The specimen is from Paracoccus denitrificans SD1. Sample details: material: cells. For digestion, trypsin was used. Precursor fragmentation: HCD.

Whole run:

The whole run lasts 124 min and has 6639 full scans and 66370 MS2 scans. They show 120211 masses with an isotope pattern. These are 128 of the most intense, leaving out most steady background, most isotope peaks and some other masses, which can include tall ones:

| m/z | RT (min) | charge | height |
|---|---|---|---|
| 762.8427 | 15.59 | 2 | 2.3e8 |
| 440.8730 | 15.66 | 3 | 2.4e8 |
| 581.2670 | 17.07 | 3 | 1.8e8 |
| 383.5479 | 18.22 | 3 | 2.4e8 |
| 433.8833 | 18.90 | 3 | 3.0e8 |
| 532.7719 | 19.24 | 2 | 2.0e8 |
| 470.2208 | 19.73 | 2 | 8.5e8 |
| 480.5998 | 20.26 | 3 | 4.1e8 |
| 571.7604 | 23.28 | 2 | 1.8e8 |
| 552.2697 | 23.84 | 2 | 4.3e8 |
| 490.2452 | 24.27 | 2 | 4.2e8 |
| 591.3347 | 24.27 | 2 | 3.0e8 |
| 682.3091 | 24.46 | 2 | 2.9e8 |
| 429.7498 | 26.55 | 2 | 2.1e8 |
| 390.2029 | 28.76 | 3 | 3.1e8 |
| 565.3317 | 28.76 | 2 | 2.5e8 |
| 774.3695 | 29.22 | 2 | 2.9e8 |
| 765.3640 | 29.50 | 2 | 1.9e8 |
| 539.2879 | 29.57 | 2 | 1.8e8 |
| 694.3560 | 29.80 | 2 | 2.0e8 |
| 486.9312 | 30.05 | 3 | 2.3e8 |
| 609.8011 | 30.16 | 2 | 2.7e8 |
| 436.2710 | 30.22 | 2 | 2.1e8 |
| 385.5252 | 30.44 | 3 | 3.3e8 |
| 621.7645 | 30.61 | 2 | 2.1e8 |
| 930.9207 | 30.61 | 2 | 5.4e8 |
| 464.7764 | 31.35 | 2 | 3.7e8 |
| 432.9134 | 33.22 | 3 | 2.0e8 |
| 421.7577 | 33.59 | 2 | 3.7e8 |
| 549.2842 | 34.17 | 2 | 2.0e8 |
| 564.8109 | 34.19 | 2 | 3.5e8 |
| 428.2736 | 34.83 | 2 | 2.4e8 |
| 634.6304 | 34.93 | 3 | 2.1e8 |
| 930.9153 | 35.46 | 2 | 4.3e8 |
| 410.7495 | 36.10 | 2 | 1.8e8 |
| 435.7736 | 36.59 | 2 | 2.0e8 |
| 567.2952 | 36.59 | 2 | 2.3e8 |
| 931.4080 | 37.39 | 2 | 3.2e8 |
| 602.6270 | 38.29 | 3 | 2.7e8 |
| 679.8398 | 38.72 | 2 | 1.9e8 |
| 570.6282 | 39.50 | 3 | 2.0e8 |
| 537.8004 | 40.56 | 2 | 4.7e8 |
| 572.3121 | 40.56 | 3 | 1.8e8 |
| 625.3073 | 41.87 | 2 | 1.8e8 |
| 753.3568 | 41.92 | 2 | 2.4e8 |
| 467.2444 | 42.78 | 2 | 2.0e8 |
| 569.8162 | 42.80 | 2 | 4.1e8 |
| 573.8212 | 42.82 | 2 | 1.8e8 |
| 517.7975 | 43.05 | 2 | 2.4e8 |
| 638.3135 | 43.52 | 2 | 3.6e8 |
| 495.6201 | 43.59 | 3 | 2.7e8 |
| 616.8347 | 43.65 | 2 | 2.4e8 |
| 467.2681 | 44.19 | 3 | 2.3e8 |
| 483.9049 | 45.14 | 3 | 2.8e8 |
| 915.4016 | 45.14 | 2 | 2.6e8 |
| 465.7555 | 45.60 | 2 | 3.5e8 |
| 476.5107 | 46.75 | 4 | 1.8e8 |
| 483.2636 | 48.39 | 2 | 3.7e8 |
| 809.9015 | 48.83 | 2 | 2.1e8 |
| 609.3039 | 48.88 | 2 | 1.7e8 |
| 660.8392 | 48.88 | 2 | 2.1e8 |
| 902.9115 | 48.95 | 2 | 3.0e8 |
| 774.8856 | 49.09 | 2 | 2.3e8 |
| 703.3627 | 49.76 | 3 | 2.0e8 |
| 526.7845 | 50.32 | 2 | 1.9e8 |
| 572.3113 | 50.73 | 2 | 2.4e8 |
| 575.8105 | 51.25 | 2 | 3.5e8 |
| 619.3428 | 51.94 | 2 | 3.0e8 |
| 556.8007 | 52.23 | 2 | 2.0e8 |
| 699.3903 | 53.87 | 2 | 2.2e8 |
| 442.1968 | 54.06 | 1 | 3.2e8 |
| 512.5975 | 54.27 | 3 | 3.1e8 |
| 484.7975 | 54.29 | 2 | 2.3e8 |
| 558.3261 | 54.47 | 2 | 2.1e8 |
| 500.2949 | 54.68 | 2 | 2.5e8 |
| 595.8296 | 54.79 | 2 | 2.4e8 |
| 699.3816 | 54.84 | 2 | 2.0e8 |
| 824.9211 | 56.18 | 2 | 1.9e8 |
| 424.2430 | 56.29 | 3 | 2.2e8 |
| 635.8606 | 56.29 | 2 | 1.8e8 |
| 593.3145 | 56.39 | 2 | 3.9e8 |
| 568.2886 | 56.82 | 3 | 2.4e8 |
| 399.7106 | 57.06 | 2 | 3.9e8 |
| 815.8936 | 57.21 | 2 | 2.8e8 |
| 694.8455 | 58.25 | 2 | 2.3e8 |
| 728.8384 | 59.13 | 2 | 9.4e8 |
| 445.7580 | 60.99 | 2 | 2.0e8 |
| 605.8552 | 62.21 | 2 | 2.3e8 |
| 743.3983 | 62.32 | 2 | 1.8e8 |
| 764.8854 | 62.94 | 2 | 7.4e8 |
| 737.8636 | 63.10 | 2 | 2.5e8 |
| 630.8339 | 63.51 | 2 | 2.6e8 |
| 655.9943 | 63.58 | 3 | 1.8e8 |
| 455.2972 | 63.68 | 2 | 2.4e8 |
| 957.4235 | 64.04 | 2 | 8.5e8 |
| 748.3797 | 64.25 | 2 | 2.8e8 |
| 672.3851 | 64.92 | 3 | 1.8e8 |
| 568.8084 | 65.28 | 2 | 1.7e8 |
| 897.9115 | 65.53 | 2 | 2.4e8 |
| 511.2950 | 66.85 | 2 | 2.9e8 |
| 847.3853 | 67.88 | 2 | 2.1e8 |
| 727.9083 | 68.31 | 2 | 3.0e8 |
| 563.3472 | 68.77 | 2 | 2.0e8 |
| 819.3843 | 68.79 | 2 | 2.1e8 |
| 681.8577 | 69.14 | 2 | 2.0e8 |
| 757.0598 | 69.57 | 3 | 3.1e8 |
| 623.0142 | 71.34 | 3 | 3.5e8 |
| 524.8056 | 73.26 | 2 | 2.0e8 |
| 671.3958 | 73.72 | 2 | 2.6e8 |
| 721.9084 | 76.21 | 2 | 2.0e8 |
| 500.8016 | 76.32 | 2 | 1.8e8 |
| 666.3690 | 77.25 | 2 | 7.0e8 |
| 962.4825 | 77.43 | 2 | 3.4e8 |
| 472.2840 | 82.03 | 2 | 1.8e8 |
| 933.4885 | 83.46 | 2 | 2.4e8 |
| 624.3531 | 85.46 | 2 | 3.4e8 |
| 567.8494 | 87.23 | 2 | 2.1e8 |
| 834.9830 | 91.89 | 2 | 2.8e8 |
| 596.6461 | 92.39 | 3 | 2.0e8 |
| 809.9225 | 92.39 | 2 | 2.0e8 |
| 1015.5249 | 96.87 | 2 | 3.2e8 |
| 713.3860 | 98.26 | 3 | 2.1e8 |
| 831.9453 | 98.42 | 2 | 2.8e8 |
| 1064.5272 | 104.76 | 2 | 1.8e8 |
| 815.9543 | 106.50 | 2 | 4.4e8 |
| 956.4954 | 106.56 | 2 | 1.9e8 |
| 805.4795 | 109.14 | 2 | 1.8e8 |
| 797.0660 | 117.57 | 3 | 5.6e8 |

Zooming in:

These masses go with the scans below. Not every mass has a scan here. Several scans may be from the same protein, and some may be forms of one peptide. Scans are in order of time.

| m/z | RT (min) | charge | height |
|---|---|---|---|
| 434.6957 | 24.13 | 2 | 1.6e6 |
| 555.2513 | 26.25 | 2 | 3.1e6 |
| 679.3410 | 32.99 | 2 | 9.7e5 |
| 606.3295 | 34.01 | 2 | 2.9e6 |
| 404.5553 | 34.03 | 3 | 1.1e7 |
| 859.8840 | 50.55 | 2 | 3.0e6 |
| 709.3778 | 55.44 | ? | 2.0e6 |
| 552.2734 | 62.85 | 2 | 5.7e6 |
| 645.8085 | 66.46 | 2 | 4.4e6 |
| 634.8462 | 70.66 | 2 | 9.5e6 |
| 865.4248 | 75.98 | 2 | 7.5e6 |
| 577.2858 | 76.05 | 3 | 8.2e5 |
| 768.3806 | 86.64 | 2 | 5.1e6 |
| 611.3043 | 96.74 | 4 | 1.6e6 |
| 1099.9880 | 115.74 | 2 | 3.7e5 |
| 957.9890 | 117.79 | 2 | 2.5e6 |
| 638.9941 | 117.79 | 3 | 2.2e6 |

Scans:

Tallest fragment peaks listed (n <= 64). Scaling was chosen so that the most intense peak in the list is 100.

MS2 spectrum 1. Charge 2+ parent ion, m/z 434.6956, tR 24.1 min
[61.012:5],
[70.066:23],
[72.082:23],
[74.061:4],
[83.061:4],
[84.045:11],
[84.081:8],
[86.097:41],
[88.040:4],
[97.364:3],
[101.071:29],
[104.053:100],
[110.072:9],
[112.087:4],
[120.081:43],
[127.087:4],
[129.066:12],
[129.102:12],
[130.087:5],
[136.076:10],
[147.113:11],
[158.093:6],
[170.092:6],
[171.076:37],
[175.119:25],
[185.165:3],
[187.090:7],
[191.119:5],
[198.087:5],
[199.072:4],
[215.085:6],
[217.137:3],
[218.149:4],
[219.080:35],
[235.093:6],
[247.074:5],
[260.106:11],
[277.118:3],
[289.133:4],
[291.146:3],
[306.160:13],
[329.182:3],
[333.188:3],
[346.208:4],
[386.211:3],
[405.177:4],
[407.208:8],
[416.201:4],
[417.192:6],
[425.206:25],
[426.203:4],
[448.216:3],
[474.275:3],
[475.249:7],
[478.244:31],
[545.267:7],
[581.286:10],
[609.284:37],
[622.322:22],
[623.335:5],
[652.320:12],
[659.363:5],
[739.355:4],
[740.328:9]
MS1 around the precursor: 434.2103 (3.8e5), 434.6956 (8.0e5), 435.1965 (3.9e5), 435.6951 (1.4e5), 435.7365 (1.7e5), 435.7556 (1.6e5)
Ranked matches: {"GAMMATMR": "99%"}
Protein: Vitamin B12-dependent ribonucleotide reductase (Pden_0951, A1B0L8)
Marked peaks: 104.053 is M immonium, 609.284 is y5, 478.244 is y4, 101.071 is a2, 175.119 is y1, 306.160 is y2, 129.066 is b2, 260.106 is b3, 740.328 is y6, 407.208 is y3, 158.093 is y1-NH3, 74.061 is T immonium, 112.087 is R-NH3 immonium, 289.133 is y2-NH3

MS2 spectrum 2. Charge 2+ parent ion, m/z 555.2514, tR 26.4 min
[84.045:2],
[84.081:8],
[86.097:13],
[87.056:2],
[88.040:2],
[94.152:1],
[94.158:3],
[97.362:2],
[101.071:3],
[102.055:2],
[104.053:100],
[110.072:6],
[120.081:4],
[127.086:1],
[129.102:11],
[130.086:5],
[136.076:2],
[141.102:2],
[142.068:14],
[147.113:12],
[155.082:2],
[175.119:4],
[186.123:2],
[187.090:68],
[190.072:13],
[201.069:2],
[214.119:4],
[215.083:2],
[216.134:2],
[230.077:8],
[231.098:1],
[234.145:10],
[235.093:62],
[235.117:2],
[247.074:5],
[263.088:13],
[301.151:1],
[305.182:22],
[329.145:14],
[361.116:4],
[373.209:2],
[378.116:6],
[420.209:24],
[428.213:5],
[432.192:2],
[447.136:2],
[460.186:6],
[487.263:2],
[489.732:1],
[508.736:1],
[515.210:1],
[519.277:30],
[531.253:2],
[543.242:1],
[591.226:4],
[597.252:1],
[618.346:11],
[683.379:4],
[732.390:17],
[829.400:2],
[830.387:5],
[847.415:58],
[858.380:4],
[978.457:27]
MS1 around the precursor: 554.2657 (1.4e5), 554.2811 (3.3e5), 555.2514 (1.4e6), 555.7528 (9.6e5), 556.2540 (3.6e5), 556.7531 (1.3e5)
Ranked matches: {"MMDNVVDASK": "99%"}
Protein: Vitamin B12-dependent ribonucleotide reductase (Pden_0951, A1B0L8)
Marked peaks: 104.053 is M immonium, 235.093 is a2, 847.415 is y8, 519.277 is y5, 978.457 is y9, 420.209 is y4, 305.182 is y3, 732.390 is y7, 329.145 is int DNV, 263.088 is b2, 147.113 is y1, 618.346 is y6, 129.102 is y1-H2O, 234.145 is y2, 230.077 is int DN, 84.081 is K-NH3 immonium, 460.186 is int MDNV, 378.116 is b3, 830.387 is y8-NH3, 428.213 is int DNVV, 247.074 is int MD, 130.086 is y1-NH3, 214.119 is int NV, 361.116 is int MDN, 591.226 is b5, 829.400 is y8-H2O, 87.056 is N immonium, 186.123 is int NV-CO, 216.134 is y2-H2O, 88.040 is D immonium, 489.732 is y9++

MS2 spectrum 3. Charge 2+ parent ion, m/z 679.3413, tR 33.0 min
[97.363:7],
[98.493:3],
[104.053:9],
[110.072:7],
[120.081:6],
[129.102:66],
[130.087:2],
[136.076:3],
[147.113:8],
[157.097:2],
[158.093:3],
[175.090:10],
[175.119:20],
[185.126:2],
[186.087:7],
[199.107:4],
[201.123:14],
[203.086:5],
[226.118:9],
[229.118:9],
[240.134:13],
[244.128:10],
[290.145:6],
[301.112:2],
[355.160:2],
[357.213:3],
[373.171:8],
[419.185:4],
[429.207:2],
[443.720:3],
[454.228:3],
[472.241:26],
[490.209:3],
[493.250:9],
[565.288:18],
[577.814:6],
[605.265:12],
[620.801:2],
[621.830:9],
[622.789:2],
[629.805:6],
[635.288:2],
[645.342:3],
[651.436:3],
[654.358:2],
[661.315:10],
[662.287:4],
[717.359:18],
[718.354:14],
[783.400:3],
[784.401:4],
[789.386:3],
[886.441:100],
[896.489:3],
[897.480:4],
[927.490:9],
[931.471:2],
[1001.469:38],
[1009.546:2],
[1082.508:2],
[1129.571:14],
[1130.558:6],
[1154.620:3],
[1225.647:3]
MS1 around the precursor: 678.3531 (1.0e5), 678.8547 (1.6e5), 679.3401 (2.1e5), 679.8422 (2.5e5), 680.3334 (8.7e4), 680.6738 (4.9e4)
Ranked matches: {"VEKDPALWEDR": "99%"}
Protein: Vitamin B12-dependent ribonucleotide reductase (Pden_0951, A1B0L8)
Marked peaks: 886.441 is y7, 1001.469 is y8, 472.241 is b4, 175.119 is y1, 565.288 is y9++, 201.123 is a2, 718.354 is y5, 1129.571 is y9, 605.265 is y4, 244.128 is int KD, 229.118 is b2, 373.171 is int EKD, 629.805 is y10++, 290.145 is y2, 419.185 is y3, 158.093 is y1-NH3, 357.213 is b3, 789.386 is y6, 443.720 is y7++, 454.228 is b4-H2O, 355.160 is int EKD-H2O, 620.801 is y10-H2O++, 185.126 is int AL

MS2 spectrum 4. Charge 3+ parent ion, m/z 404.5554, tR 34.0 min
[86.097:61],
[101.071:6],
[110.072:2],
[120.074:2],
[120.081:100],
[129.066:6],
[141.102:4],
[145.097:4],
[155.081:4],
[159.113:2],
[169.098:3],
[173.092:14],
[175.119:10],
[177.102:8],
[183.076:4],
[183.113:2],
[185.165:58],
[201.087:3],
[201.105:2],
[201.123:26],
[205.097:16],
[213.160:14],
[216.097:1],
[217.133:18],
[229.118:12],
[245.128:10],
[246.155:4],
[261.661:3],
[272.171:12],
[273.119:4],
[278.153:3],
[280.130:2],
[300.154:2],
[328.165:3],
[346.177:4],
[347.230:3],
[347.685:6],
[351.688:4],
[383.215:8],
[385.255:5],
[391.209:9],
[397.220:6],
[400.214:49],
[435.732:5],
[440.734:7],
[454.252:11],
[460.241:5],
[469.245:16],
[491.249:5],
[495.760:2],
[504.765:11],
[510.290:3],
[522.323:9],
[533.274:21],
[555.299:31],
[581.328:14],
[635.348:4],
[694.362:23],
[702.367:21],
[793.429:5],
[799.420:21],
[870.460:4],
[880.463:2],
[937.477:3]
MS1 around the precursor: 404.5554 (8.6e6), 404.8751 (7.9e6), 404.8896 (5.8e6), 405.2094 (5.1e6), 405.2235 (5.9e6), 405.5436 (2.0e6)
Ranked matches: {"LVEAPFTAHAR": "99%"}
Protein: Vitamin B12-dependent ribonucleotide reductase (Pden_0951, A1B0L8)
Marked peaks: 120.081 is F immonium, 86.097 is L/I immonium, 185.165 is a2, 400.214 is y7++, 555.299 is y5, 201.123 is int VE-CO, 799.420 is y7, 702.367 is y6, 217.133 is int PF-CO, 213.160 is b2, 173.092 is int TA, 229.118 is int VE, 454.252 is y4, 175.119 is y1, 245.128 is int PF, 391.209 is y7-H2O++, 383.215 is y3, 491.249 is y9-H2O++, 435.732 is y8++, 351.688 is y6++, 155.081 is int TA-H2O, 870.460 is y8, 141.102 is int AP-CO, 246.155 is y2, 145.097 is int TA-CO, 346.177 is int PFT, 183.076 is int EA-H2O, 201.087 is int EA, 510.290 is b5, 169.098 is int AP, 278.153 is y5++, 328.165 is int PFT-H2O, 110.072 is H immonium, 300.154 is int VEA
Probable second peptide in the scan: FGAGSVGDHLPR (3+, m/z 404.88): 205.097 is b2, 272.171 is y2, 385.255 is y3, 694.362 is y6, 793.429 is y7, 880.463 is y8

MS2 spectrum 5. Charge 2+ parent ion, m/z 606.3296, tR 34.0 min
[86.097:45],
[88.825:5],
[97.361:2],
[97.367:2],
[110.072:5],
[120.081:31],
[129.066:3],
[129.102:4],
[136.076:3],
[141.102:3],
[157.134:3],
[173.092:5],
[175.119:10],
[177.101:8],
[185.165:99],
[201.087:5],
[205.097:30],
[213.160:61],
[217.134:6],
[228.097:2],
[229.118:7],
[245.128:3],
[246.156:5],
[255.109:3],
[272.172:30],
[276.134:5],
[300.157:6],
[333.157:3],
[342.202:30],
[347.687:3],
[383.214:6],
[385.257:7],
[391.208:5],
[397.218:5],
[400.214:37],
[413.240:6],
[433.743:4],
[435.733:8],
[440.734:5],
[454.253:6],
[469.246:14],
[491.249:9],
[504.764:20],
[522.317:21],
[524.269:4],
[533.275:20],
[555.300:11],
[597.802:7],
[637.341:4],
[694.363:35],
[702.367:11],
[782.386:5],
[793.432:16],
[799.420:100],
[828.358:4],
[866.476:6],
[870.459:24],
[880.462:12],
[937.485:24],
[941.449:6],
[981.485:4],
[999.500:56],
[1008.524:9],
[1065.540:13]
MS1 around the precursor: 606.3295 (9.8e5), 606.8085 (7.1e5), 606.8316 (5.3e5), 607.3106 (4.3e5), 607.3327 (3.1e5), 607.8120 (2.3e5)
The same neutral mass as scan 4, at another charge and at about the same time. The peaks in common include scan 4's y3, y4, y5, y6, y7, y7++, y8 and y8++.
Ranked matches: {"LVEAPFTAHAR": "99%"}
Protein: Vitamin B12-dependent ribonucleotide reductase (Pden_0951, A1B0L8)
Marked peaks: 799.420 is y7, 185.165 is a2, 213.160 is b2, 999.500 is y9, 86.097 is L/I immonium, 400.214 is y7++, 120.081 is F immonium, 342.202 is b3, 870.459 is y8, 702.367 is y6, 555.300 is y5, 175.119 is y1, 491.249 is y9-H2O++, 435.733 is y8++, 229.118 is int VE, 413.240 is b4, 300.157 is int VEA, 454.253 is y4, 383.214 is y3, 217.134 is int PF-CO, 110.072 is H immonium, 201.087 is int EA, 391.208 is y7-H2O++, 173.092 is int TA, 246.156 is y2, 981.485 is y9-H2O, 245.128 is int PF
Probable second peptide in the scan: FGAGSVGDHLPR (2+, m/z 606.81): 205.097 is b2, 272.172 is y2, 276.134 is b3, 333.157 is b4, 385.257 is y3, 522.317 is y4, 637.341 is y5, 694.363 is y6, 793.432 is y7, 828.358 is b9, 880.462 is y8, 937.485 is y9, 941.449 is b10, 1008.524 is y10, 1065.540 is y11

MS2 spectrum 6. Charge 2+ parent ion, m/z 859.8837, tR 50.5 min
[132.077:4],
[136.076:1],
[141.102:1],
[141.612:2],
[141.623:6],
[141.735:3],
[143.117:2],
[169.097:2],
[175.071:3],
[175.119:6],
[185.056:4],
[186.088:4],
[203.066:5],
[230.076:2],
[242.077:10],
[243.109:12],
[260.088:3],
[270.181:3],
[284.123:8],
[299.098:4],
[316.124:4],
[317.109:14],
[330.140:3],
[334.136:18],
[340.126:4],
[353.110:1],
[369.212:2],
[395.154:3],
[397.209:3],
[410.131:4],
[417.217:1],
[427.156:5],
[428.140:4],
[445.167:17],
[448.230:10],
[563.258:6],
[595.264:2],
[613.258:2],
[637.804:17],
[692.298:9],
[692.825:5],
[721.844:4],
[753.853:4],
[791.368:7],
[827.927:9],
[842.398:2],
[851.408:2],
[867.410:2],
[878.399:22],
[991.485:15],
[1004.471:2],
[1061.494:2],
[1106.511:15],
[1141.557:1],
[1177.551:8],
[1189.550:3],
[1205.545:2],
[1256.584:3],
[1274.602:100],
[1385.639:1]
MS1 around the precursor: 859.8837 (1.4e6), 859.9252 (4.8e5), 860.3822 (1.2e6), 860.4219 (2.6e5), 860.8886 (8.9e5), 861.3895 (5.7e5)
Ranked matches: {"DSGGQPADLSVEDSWR": "99%"}
Protein: Vitamin B12-dependent ribonucleotide reductase (Pden_0951, A1B0L8)
Marked peaks: 1274.602 is y11, 878.399 is y7, 637.804 is y11++, 445.167 is b5, 991.485 is y8, 1106.511 is y9, 317.109 is b4, 243.109 is int GGQ, 242.077 is b3-H2O, 448.230 is y3, 692.298 is y5, 284.123 is int PAD, 1177.551 is y10, 791.368 is y6, 563.258 is y4, 175.119 is y1, 427.156 is b5-H2O, 692.825 is y12-H2O++, 203.066 is b2, 186.088 is int GQ, 299.098 is b4-H2O, 428.140 is b5-NH3, 185.056 is b2-H2O, 330.140 is int SGGQ, 260.088 is b3, 397.209 is int PADL, 175.071 is a2, 1256.584 is y11-H2O, 169.097 is int PA, 613.258 is b7, 1385.639 is y12-NH3, 141.102 is int PA-CO

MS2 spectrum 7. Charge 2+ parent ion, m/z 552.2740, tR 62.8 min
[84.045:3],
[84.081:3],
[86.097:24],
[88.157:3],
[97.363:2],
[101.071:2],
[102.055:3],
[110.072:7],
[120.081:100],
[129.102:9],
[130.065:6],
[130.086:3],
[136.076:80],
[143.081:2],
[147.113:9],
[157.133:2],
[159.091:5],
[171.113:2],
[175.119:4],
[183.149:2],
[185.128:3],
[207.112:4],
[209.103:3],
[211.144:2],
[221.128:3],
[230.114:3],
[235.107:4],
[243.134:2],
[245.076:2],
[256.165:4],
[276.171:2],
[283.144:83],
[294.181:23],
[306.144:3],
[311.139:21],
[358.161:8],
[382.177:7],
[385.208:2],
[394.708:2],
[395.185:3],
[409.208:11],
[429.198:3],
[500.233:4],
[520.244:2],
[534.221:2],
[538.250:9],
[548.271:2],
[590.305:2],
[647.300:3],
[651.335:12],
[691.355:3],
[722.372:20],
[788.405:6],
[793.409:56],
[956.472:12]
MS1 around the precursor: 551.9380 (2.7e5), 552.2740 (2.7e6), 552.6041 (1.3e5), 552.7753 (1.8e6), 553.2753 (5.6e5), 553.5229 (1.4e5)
Ranked matches: {"FYAALEDFK": "99%"}
Protein: Vitamin B12-dependent ribonucleotide reductase (Pden_0951, A1B0L8)
Marked peaks: 120.081 is F immonium, 283.144 is a2, 136.076 is Y immonium, 793.409 is y7, 86.097 is L/I immonium, 294.181 is y2, 311.139 is b2, 722.372 is y6, 956.472 is y8, 651.335 is y5, 409.208 is y3, 147.113 is y1, 538.250 is y4, 129.102 is y1-H2O, 358.161 is int LED, 382.177 is b3, 256.165 is int AAL, 207.112 is int YA-CO, 235.107 is int YA, 84.081 is K-NH3 immonium, 102.055 is E immonium, 306.144 is int YAA, 429.198 is int ALED, 185.128 is int AL, 130.086 is y1-NH3, 84.045 is E-H2O immonium, 157.133 is int AL-CO, 276.171 is y2-H2O, 143.081 is int AA, 243.134 is int LE, 520.244 is y4-H2O, 385.208 is int AALE, 245.076 is int ED
Probable second peptide in the scan: HAWPSWTPTANMVR (3+, m/z 551.94): 175.119 is y1, 209.103 is b2, 395.185 is b3, 590.305 is y5, 691.355 is y6, 788.405 is y7

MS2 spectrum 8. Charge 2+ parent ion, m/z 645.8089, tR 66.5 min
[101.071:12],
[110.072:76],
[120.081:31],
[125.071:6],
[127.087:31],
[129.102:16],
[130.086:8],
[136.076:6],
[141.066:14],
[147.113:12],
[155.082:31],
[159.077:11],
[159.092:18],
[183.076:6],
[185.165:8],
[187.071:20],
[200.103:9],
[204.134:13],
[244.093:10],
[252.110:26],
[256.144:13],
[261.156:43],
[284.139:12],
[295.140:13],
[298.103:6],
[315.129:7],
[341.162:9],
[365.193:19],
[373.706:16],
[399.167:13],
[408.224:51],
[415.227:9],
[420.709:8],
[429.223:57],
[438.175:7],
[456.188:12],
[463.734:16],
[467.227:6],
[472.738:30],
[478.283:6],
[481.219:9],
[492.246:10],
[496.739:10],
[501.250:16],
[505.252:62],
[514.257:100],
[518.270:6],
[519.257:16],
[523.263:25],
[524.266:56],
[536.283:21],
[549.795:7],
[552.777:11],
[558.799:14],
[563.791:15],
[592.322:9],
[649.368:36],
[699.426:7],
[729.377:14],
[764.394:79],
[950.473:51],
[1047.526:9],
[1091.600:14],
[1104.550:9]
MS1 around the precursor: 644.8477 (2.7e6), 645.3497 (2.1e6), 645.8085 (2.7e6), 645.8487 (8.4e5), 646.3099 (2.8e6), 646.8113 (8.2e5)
Ranked matches: {"ADGPWDLQFGGK": "99%"}
Protein: Vitamin B12-dependent ribonucleotide reductase (Pden_0951, A1B0L8)
Marked peaks: 764.394 is y7, 524.266 is y9++, 950.473 is y8, 408.224 is y4, 261.156 is y3, 649.368 is y6, 120.081 is F immonium, 536.283 is y5, 187.071 is b2, 159.092 is W immonium, 129.102 is y1-H2O, 519.257 is y5-NH3, 204.134 is y2, 399.167 is int PWD, 101.071 is Q immonium, 147.113 is y1, 456.188 is int DGPW, 159.077 is a2, 552.777 is y10++, 244.093 is b3, 1104.550 is y10, 341.162 is int GPW, 1047.526 is y9, 130.086 is y1-NH3, 467.227 is y8-NH3++

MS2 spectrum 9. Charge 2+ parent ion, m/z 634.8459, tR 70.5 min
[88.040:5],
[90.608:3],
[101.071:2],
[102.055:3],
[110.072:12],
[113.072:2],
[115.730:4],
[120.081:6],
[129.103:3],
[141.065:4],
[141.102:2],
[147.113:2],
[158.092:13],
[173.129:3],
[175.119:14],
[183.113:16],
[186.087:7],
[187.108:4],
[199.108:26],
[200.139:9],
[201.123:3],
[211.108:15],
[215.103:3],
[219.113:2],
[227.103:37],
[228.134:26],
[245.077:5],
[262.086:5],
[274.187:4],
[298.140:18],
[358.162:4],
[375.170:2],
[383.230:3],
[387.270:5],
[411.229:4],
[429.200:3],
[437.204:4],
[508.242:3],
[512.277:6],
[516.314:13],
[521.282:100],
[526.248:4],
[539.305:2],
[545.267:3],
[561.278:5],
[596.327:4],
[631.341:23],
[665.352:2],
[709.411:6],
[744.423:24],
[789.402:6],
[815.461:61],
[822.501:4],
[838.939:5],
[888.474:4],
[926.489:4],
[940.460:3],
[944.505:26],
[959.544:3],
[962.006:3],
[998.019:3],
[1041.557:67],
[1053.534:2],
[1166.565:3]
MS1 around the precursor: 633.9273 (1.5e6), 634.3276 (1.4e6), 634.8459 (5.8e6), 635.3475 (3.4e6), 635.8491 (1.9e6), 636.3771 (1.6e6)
Ranked matches: {"LNPEALDELVR": "99%"}
Protein: Vitamin B12-dependent ribonucleotide reductase (Pden_0951, A1B0L8)
Marked peaks: 521.282 is y9++, 1041.557 is y9, 815.461 is y7, 227.103 is int PE, 199.108 is int PE-CO, 944.505 is y8, 228.134 is b2, 744.423 is y6, 631.341 is y5, 298.140 is int PEA, 211.108 is b2-NH3, 175.119 is y1, 516.314 is y4, 158.092 is y1-NH3, 200.139 is a2, 512.277 is y9-H2O++, 245.077 is int DE, 387.270 is y3, 88.040 is D immonium, 926.489 is y8-H2O, 437.204 is b4-NH3, 526.248 is int PEALD, 274.187 is y2, 358.162 is int LDE, 102.055 is E immonium, 508.242 is b5-NH3, 429.200 is int EALD

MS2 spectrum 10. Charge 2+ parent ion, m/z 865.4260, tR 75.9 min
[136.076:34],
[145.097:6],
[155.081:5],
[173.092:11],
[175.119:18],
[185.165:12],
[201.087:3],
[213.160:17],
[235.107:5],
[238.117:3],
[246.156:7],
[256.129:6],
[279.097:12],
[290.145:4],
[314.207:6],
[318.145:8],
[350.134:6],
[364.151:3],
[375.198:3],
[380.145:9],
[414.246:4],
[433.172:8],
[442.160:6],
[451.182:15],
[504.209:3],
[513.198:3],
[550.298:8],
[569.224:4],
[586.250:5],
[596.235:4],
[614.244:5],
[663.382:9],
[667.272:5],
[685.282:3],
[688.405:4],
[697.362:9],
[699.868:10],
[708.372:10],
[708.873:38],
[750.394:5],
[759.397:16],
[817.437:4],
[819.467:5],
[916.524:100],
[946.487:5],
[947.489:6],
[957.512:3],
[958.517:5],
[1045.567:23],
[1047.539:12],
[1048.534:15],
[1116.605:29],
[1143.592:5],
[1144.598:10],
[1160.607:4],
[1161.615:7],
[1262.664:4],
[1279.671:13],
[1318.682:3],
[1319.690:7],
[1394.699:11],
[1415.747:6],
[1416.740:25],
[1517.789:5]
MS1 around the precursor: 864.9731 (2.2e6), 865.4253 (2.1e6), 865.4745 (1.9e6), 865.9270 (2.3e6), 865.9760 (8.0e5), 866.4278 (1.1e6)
Ranked matches: {"ATYDYAEPGVIFIDR": "99%"}
Protein: Vitamin B12-dependent ribonucleotide reductase (Pden_0951, A1B0L8)
Marked peaks: 916.524 is y8, 136.076 is Y immonium, 1116.605 is y10, 1045.567 is y9, 175.119 is y1, 451.182 is b4, 1279.671 is y11, 279.097 is int YD, 173.092 is b2, 1394.699 is y12, 380.145 is int TYD, 663.382 is y5, 318.145 is b3-H2O, 433.172 is b4-H2O, 550.298 is y4, 350.134 is int DYA, 145.097 is a2, 442.160 is int YDY, 614.244 is b5, 235.107 is int YA, 819.467 is y7, 586.250 is a5, 667.272 is b6-H2O, 155.081 is b2-H2O, 290.145 is y2, 596.235 is b5-H2O, 513.198 is int YDYA, 685.282 is b6, 201.087 is int AE, 364.151 is int YAE
Probable second peptide in the scan: LVTPGTLTEESLLEAR (2+, m/z 864.97): 213.160 is b2, 246.156 is y2, 314.207 is b3, 375.198 is y3, 817.437 is y7, 946.487 is y8, 1160.607 is y10, 1318.682 is y12

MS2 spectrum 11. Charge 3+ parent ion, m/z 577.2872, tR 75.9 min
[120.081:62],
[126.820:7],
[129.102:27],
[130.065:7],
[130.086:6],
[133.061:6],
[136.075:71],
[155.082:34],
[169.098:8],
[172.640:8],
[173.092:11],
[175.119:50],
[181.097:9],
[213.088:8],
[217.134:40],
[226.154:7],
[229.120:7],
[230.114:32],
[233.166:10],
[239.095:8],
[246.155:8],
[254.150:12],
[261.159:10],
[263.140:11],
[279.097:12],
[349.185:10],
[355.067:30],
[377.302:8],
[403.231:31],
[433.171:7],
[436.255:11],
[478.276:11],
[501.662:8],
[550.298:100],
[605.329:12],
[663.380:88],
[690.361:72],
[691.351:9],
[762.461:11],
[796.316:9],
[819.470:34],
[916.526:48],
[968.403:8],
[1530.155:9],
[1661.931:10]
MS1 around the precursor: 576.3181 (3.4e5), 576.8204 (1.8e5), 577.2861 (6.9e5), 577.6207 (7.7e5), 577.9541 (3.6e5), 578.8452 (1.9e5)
Same neutral mass as scan 10, at another charge and at about the same time. The peaks in common include scan 10's b2, y1, y4, y5, y7 and y8.
Ranked matches: {"ATYDYAEPGVIFIDR": "99%"}
Protein: Vitamin B12-dependent ribonucleotide reductase (Pden_0951, A1B0L8)
Marked peaks: 550.298 is y4, 663.380 is y5, 136.075 is Y immonium, 120.081 is F immonium, 175.119 is y1, 916.526 is y8, 819.470 is y7, 155.082 is b2-H2O, 403.231 is y3, 254.150 is int PGV, 279.097 is int YD, 173.092 is b2, 762.461 is y6, 261.159 is int IF, 233.166 is int IF-CO, 796.316 is b7-H2O, 968.403 is b9, 433.171 is b4-H2O, 229.120 is int ID

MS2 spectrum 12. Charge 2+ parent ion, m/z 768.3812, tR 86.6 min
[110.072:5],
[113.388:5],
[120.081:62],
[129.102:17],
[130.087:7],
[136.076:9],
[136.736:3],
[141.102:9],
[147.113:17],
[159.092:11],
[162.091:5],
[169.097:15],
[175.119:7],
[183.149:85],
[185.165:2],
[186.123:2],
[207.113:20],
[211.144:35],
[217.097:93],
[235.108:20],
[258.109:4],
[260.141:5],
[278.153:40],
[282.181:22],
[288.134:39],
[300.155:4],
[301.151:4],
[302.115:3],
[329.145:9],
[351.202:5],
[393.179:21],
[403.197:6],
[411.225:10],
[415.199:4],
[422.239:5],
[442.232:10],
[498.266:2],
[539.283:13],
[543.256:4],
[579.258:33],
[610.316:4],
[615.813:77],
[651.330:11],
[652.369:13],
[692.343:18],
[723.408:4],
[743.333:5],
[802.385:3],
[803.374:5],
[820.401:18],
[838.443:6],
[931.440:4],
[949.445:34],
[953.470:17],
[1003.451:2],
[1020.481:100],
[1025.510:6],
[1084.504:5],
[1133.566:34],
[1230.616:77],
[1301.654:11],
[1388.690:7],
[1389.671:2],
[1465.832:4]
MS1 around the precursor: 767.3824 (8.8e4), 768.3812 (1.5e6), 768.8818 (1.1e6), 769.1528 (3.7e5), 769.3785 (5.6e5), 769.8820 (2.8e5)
Ranked matches: {"FSAPIAEQIWDMK": "99%"}
Protein: Vitamin B12-dependent ribonucleotide reductase (Pden_0951, A1B0L8)
Marked peaks: 1020.481 is y8, 217.097 is b2-H2O, 183.149 is int PI-CO, 1230.616 is y10, 615.813 is y10++, 120.081 is F immonium, 278.153 is y2, 288.134 is b3-H2O, 211.144 is int PI, 1133.566 is y9, 949.445 is y7, 579.258 is y4, 282.181 is int API, 393.179 is y3, 207.113 is a2, 235.108 is b2, 820.401 is y6, 692.343 is y5, 147.113 is y1, 129.102 is y1-H2O, 169.097 is int AP, 539.283 is int PIAEQ, 652.369 is int PIAEQI, 1301.654 is y11, 159.092 is W immonium, 651.330 is y11++, 411.225 is int PIAE, 442.232 is int IAEQ, 329.145 is int AEQ, 141.102 is int AP-CO, 1388.690 is y12, 130.087 is y1-NH3, 403.197 is b4, 260.141 is y2-H2O, 803.374 is y6-NH3, 543.256 is int QIWD, 415.199 is int IWD, 931.440 is y7-H2O, 258.109 is int EQ, 802.385 is y6-H2O, 302.115 is int WD, 498.266 is b5-H2O, 1003.451 is y8-NH3

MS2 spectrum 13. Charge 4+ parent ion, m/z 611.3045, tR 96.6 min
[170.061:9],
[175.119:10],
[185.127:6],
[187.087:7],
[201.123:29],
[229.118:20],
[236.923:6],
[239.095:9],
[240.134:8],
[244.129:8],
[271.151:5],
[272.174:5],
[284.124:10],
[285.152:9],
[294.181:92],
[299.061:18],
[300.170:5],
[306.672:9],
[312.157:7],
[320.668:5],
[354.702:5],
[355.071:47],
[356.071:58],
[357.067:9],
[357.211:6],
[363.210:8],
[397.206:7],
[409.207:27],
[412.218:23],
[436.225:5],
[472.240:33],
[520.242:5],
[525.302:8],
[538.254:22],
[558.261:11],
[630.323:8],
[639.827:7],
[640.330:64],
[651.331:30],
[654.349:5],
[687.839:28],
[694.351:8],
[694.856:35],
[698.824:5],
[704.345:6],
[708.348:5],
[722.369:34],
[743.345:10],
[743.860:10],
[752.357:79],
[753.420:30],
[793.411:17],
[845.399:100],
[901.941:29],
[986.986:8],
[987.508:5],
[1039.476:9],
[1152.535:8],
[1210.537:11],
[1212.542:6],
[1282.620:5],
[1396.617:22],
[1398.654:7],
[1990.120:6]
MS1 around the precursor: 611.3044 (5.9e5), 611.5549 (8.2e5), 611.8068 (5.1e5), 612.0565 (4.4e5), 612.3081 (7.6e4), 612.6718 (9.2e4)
Compared with scan 3, this peptide measures about 1084.52 Da heavier. The peaks in common include scan 3's b2, b3 and b4.
Ranked matches: {"VEKDPALWEDRFYAALEDFK": "99%"}
Protein: Vitamin B12-dependent ribonucleotide reductase (Pden_0951, A1B0L8)
Marked peaks: 845.399 is y13++, 294.181 is y2, 752.357 is y12++, 640.330 is b6, 722.369 is y6, 472.240 is b4, 753.420 is b7, 651.331 is y5, 901.941 is y14++, 201.123 is a2, 687.839 is y11++, 409.207 is y3, 412.218 is int KDPA, 538.254 is y4, 229.118 is b2, 793.411 is y7, 743.345 is y12-H2O++, 284.124 is int DPA, 743.860 is b12++, 285.152 is b5++, 630.323 is y10++, 244.129 is int KD, 397.206 is y7++, 312.157 is b6-NH3++, 185.127 is int AL, 357.211 is b3, 300.170 is int LW, 320.668 is b6++, 272.174 is int LW-CO, 520.242 is y4-H2O

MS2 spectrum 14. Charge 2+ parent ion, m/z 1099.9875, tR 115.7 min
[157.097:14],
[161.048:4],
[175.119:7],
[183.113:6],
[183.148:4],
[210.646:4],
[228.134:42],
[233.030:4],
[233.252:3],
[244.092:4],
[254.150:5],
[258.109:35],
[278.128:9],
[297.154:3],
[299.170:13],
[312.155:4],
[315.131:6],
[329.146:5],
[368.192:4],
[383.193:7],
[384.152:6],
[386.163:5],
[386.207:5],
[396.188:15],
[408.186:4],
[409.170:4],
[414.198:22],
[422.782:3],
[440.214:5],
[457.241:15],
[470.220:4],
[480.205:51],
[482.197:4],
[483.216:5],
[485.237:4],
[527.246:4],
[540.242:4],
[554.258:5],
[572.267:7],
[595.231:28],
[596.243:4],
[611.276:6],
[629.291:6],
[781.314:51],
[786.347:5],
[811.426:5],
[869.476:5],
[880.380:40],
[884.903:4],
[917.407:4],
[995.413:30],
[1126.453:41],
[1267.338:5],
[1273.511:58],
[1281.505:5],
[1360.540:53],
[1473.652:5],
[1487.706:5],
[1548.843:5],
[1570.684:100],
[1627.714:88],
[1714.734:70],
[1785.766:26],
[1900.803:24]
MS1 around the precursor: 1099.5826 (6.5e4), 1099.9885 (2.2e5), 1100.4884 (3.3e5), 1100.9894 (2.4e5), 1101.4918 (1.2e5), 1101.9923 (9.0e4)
Ranked matches: {"GVAADASGPLSFMDVWDAMCR": "90%"}
Protein: Vitamin B12-dependent ribonucleotide reductase (Pden_0951, A1B0L8)
Marked peaks: 1570.684 is y13, 1627.714 is y14, 1714.734 is y15, 1273.511 is y10, 1360.540 is y11, 480.205 is y4, 781.314 is y6, 228.134 is b3, 1126.453 is y9, 880.380 is y7, 258.109 is int AAD, 995.413 is y8, 595.231 is y5, 1785.766 is y16, 1900.803 is y17, 414.198 is b5, 396.188 is b5-H2O, 457.241 is a6, 157.097 is b2, 299.170 is b4, 278.128 is y2, 175.119 is y1, 572.267 is b7, 629.291 is b8, 611.276 is b8-H2O, 1473.652 is y12, 554.258 is b7-H2O, 386.207 is a5, 329.146 is int AADA, 409.170 is y3, 485.237 is b6

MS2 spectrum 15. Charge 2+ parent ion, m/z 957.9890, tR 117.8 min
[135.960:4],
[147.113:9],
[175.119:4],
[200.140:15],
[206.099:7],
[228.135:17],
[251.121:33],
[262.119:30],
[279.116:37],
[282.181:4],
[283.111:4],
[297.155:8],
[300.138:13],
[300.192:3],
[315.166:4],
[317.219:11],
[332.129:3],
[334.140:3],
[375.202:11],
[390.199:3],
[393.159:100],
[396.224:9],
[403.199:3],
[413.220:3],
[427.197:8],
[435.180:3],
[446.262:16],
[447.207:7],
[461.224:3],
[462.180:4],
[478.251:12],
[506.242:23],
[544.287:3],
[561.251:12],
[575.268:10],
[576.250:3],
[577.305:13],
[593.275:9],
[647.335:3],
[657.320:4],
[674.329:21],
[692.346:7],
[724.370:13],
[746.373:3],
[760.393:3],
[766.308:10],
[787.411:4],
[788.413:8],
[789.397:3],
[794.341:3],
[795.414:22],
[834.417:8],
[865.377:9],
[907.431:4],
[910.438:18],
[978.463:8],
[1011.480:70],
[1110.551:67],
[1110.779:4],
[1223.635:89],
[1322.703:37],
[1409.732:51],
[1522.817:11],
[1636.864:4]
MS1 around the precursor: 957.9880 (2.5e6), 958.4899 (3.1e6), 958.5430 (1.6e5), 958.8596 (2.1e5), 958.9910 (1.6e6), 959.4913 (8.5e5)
Ranked matches: {"MFNLSVLVTDAFMEAVK": "99%"}
Protein: Vitamin B12-dependent ribonucleotide reductase (Pden_0951, A1B0L8)
Marked peaks: 393.159 is b3, 1223.635 is y11, 1011.480 is y9, 1110.551 is y10, 1409.732 is y13, 1322.703 is y12, 279.116 is b2, 251.121 is a2, 262.119 is int FN, 506.242 is b4, 795.414 is y7, 674.329 is b6-H2O, 910.438 is y8, 228.135 is int NL, 446.262 is y4, 200.140 is int NL-CO, 724.370 is y6, 577.305 is y5, 478.251 is a4, 1522.817 is y14, 375.202 is int FNL, 317.219 is y3, 575.268 is b5-H2O, 147.113 is y1, 593.275 is b5, 297.155 is int NLS-H2O, 447.207 is y8-NH3++, 692.346 is b6, 787.411 is b7-H2O, 1636.864 is y15, 315.166 is int NLS, 576.250 is b5-NH3, 334.140 is int DAF, 332.129 is int MEA, 300.192 is y3-NH3

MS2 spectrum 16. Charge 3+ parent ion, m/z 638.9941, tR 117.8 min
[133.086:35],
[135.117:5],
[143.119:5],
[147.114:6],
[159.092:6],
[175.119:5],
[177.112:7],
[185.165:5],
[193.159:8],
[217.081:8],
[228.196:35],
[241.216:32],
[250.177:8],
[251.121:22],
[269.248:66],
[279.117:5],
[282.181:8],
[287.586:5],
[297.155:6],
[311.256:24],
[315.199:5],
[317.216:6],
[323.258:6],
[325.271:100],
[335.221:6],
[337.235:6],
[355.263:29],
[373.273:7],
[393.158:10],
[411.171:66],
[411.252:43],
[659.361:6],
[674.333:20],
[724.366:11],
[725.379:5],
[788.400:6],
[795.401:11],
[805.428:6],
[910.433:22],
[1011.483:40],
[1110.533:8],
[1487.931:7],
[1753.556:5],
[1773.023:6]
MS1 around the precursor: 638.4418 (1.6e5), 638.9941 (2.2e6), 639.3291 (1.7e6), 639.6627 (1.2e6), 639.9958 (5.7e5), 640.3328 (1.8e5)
The same neutral mass as scan 15, at another charge and at about the same time. Shared peaks include scan 15's b3, y1, y3, y6, y7, y8, y9 and y10.
Ranked matches: {"MFNLSVLVTDAFMEAVK": "99%"}
Protein: Vitamin B12-dependent ribonucleotide reductase (Pden_0951, A1B0L8)
Marked peaks: 1011.483 is y9, 251.121 is a2, 910.433 is y8, 674.333 is b6-H2O, 795.401 is y7, 724.366 is y6, 393.158 is b3, 1110.533 is y10, 805.428 is b7, 788.400 is b7-NH3, 317.216 is y3, 147.114 is y1, 279.117 is b2

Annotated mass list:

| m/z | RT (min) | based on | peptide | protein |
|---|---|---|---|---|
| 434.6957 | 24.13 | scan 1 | GAMMATMR | Vitamin B12-dependent ribonucleotide reductase (A1B0L8) |
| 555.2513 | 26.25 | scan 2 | MMDNVVDASK | Vitamin B12-dependent ribonucleotide reductase (A1B0L8) |
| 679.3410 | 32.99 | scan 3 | VEKDPALWEDR | Vitamin B12-dependent ribonucleotide reductase (A1B0L8) |
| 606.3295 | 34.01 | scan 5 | LVEAPFTAHAR | Vitamin B12-dependent ribonucleotide reductase (A1B0L8) |
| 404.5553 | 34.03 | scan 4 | LVEAPFTAHAR | Vitamin B12-dependent ribonucleotide reductase (A1B0L8) |
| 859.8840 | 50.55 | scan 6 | DSGGQPADLSVEDSWR | Vitamin B12-dependent ribonucleotide reductase (A1B0L8) |
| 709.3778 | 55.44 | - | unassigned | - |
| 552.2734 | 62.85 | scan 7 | FYAALEDFK | Vitamin B12-dependent ribonucleotide reductase (A1B0L8) |
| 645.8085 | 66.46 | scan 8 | ADGPWDLQFGGK | Vitamin B12-dependent ribonucleotide reductase (A1B0L8) |
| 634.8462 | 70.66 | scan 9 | LNPEALDELVR | Vitamin B12-dependent ribonucleotide reductase (A1B0L8) |
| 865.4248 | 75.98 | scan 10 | ATYDYAEPGVIFIDR | Vitamin B12-dependent ribonucleotide reductase (A1B0L8) |
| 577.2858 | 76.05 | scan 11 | ATYDYAEPGVIFIDR | Vitamin B12-dependent ribonucleotide reductase (A1B0L8) |
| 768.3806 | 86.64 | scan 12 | FSAPIAEQIWDMK | Vitamin B12-dependent ribonucleotide reductase (A1B0L8) |
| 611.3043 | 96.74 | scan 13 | VEKDPALWEDRFYAALEDFK | Vitamin B12-dependent ribonucleotide reductase (A1B0L8) |
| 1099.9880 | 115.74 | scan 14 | GVAADASGPLSFMDVWDAMCR | Vitamin B12-dependent ribonucleotide reductase (A1B0L8) |
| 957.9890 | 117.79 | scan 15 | MFNLSVLVTDAFMEAVK | Vitamin B12-dependent ribonucleotide reductase (A1B0L8) |
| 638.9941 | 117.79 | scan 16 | MFNLSVLVTDAFMEAVK | Vitamin B12-dependent ribonucleotide reductase (A1B0L8) |

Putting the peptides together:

- Scans 1, 2, 3, 4, 5, 6, 7, 8, 9, 10, 11, 12, 13, 14, 15 and 16: 13 peptides of Vitamin B12-dependent ribonucleotide reductase (Pden_0951, A1B0L8). These scans cover residues 4-16, 21-36, 45-64, 132-152, 162-169, 190-218, 235-249, 289-310 and 315-324 of its 754 residues.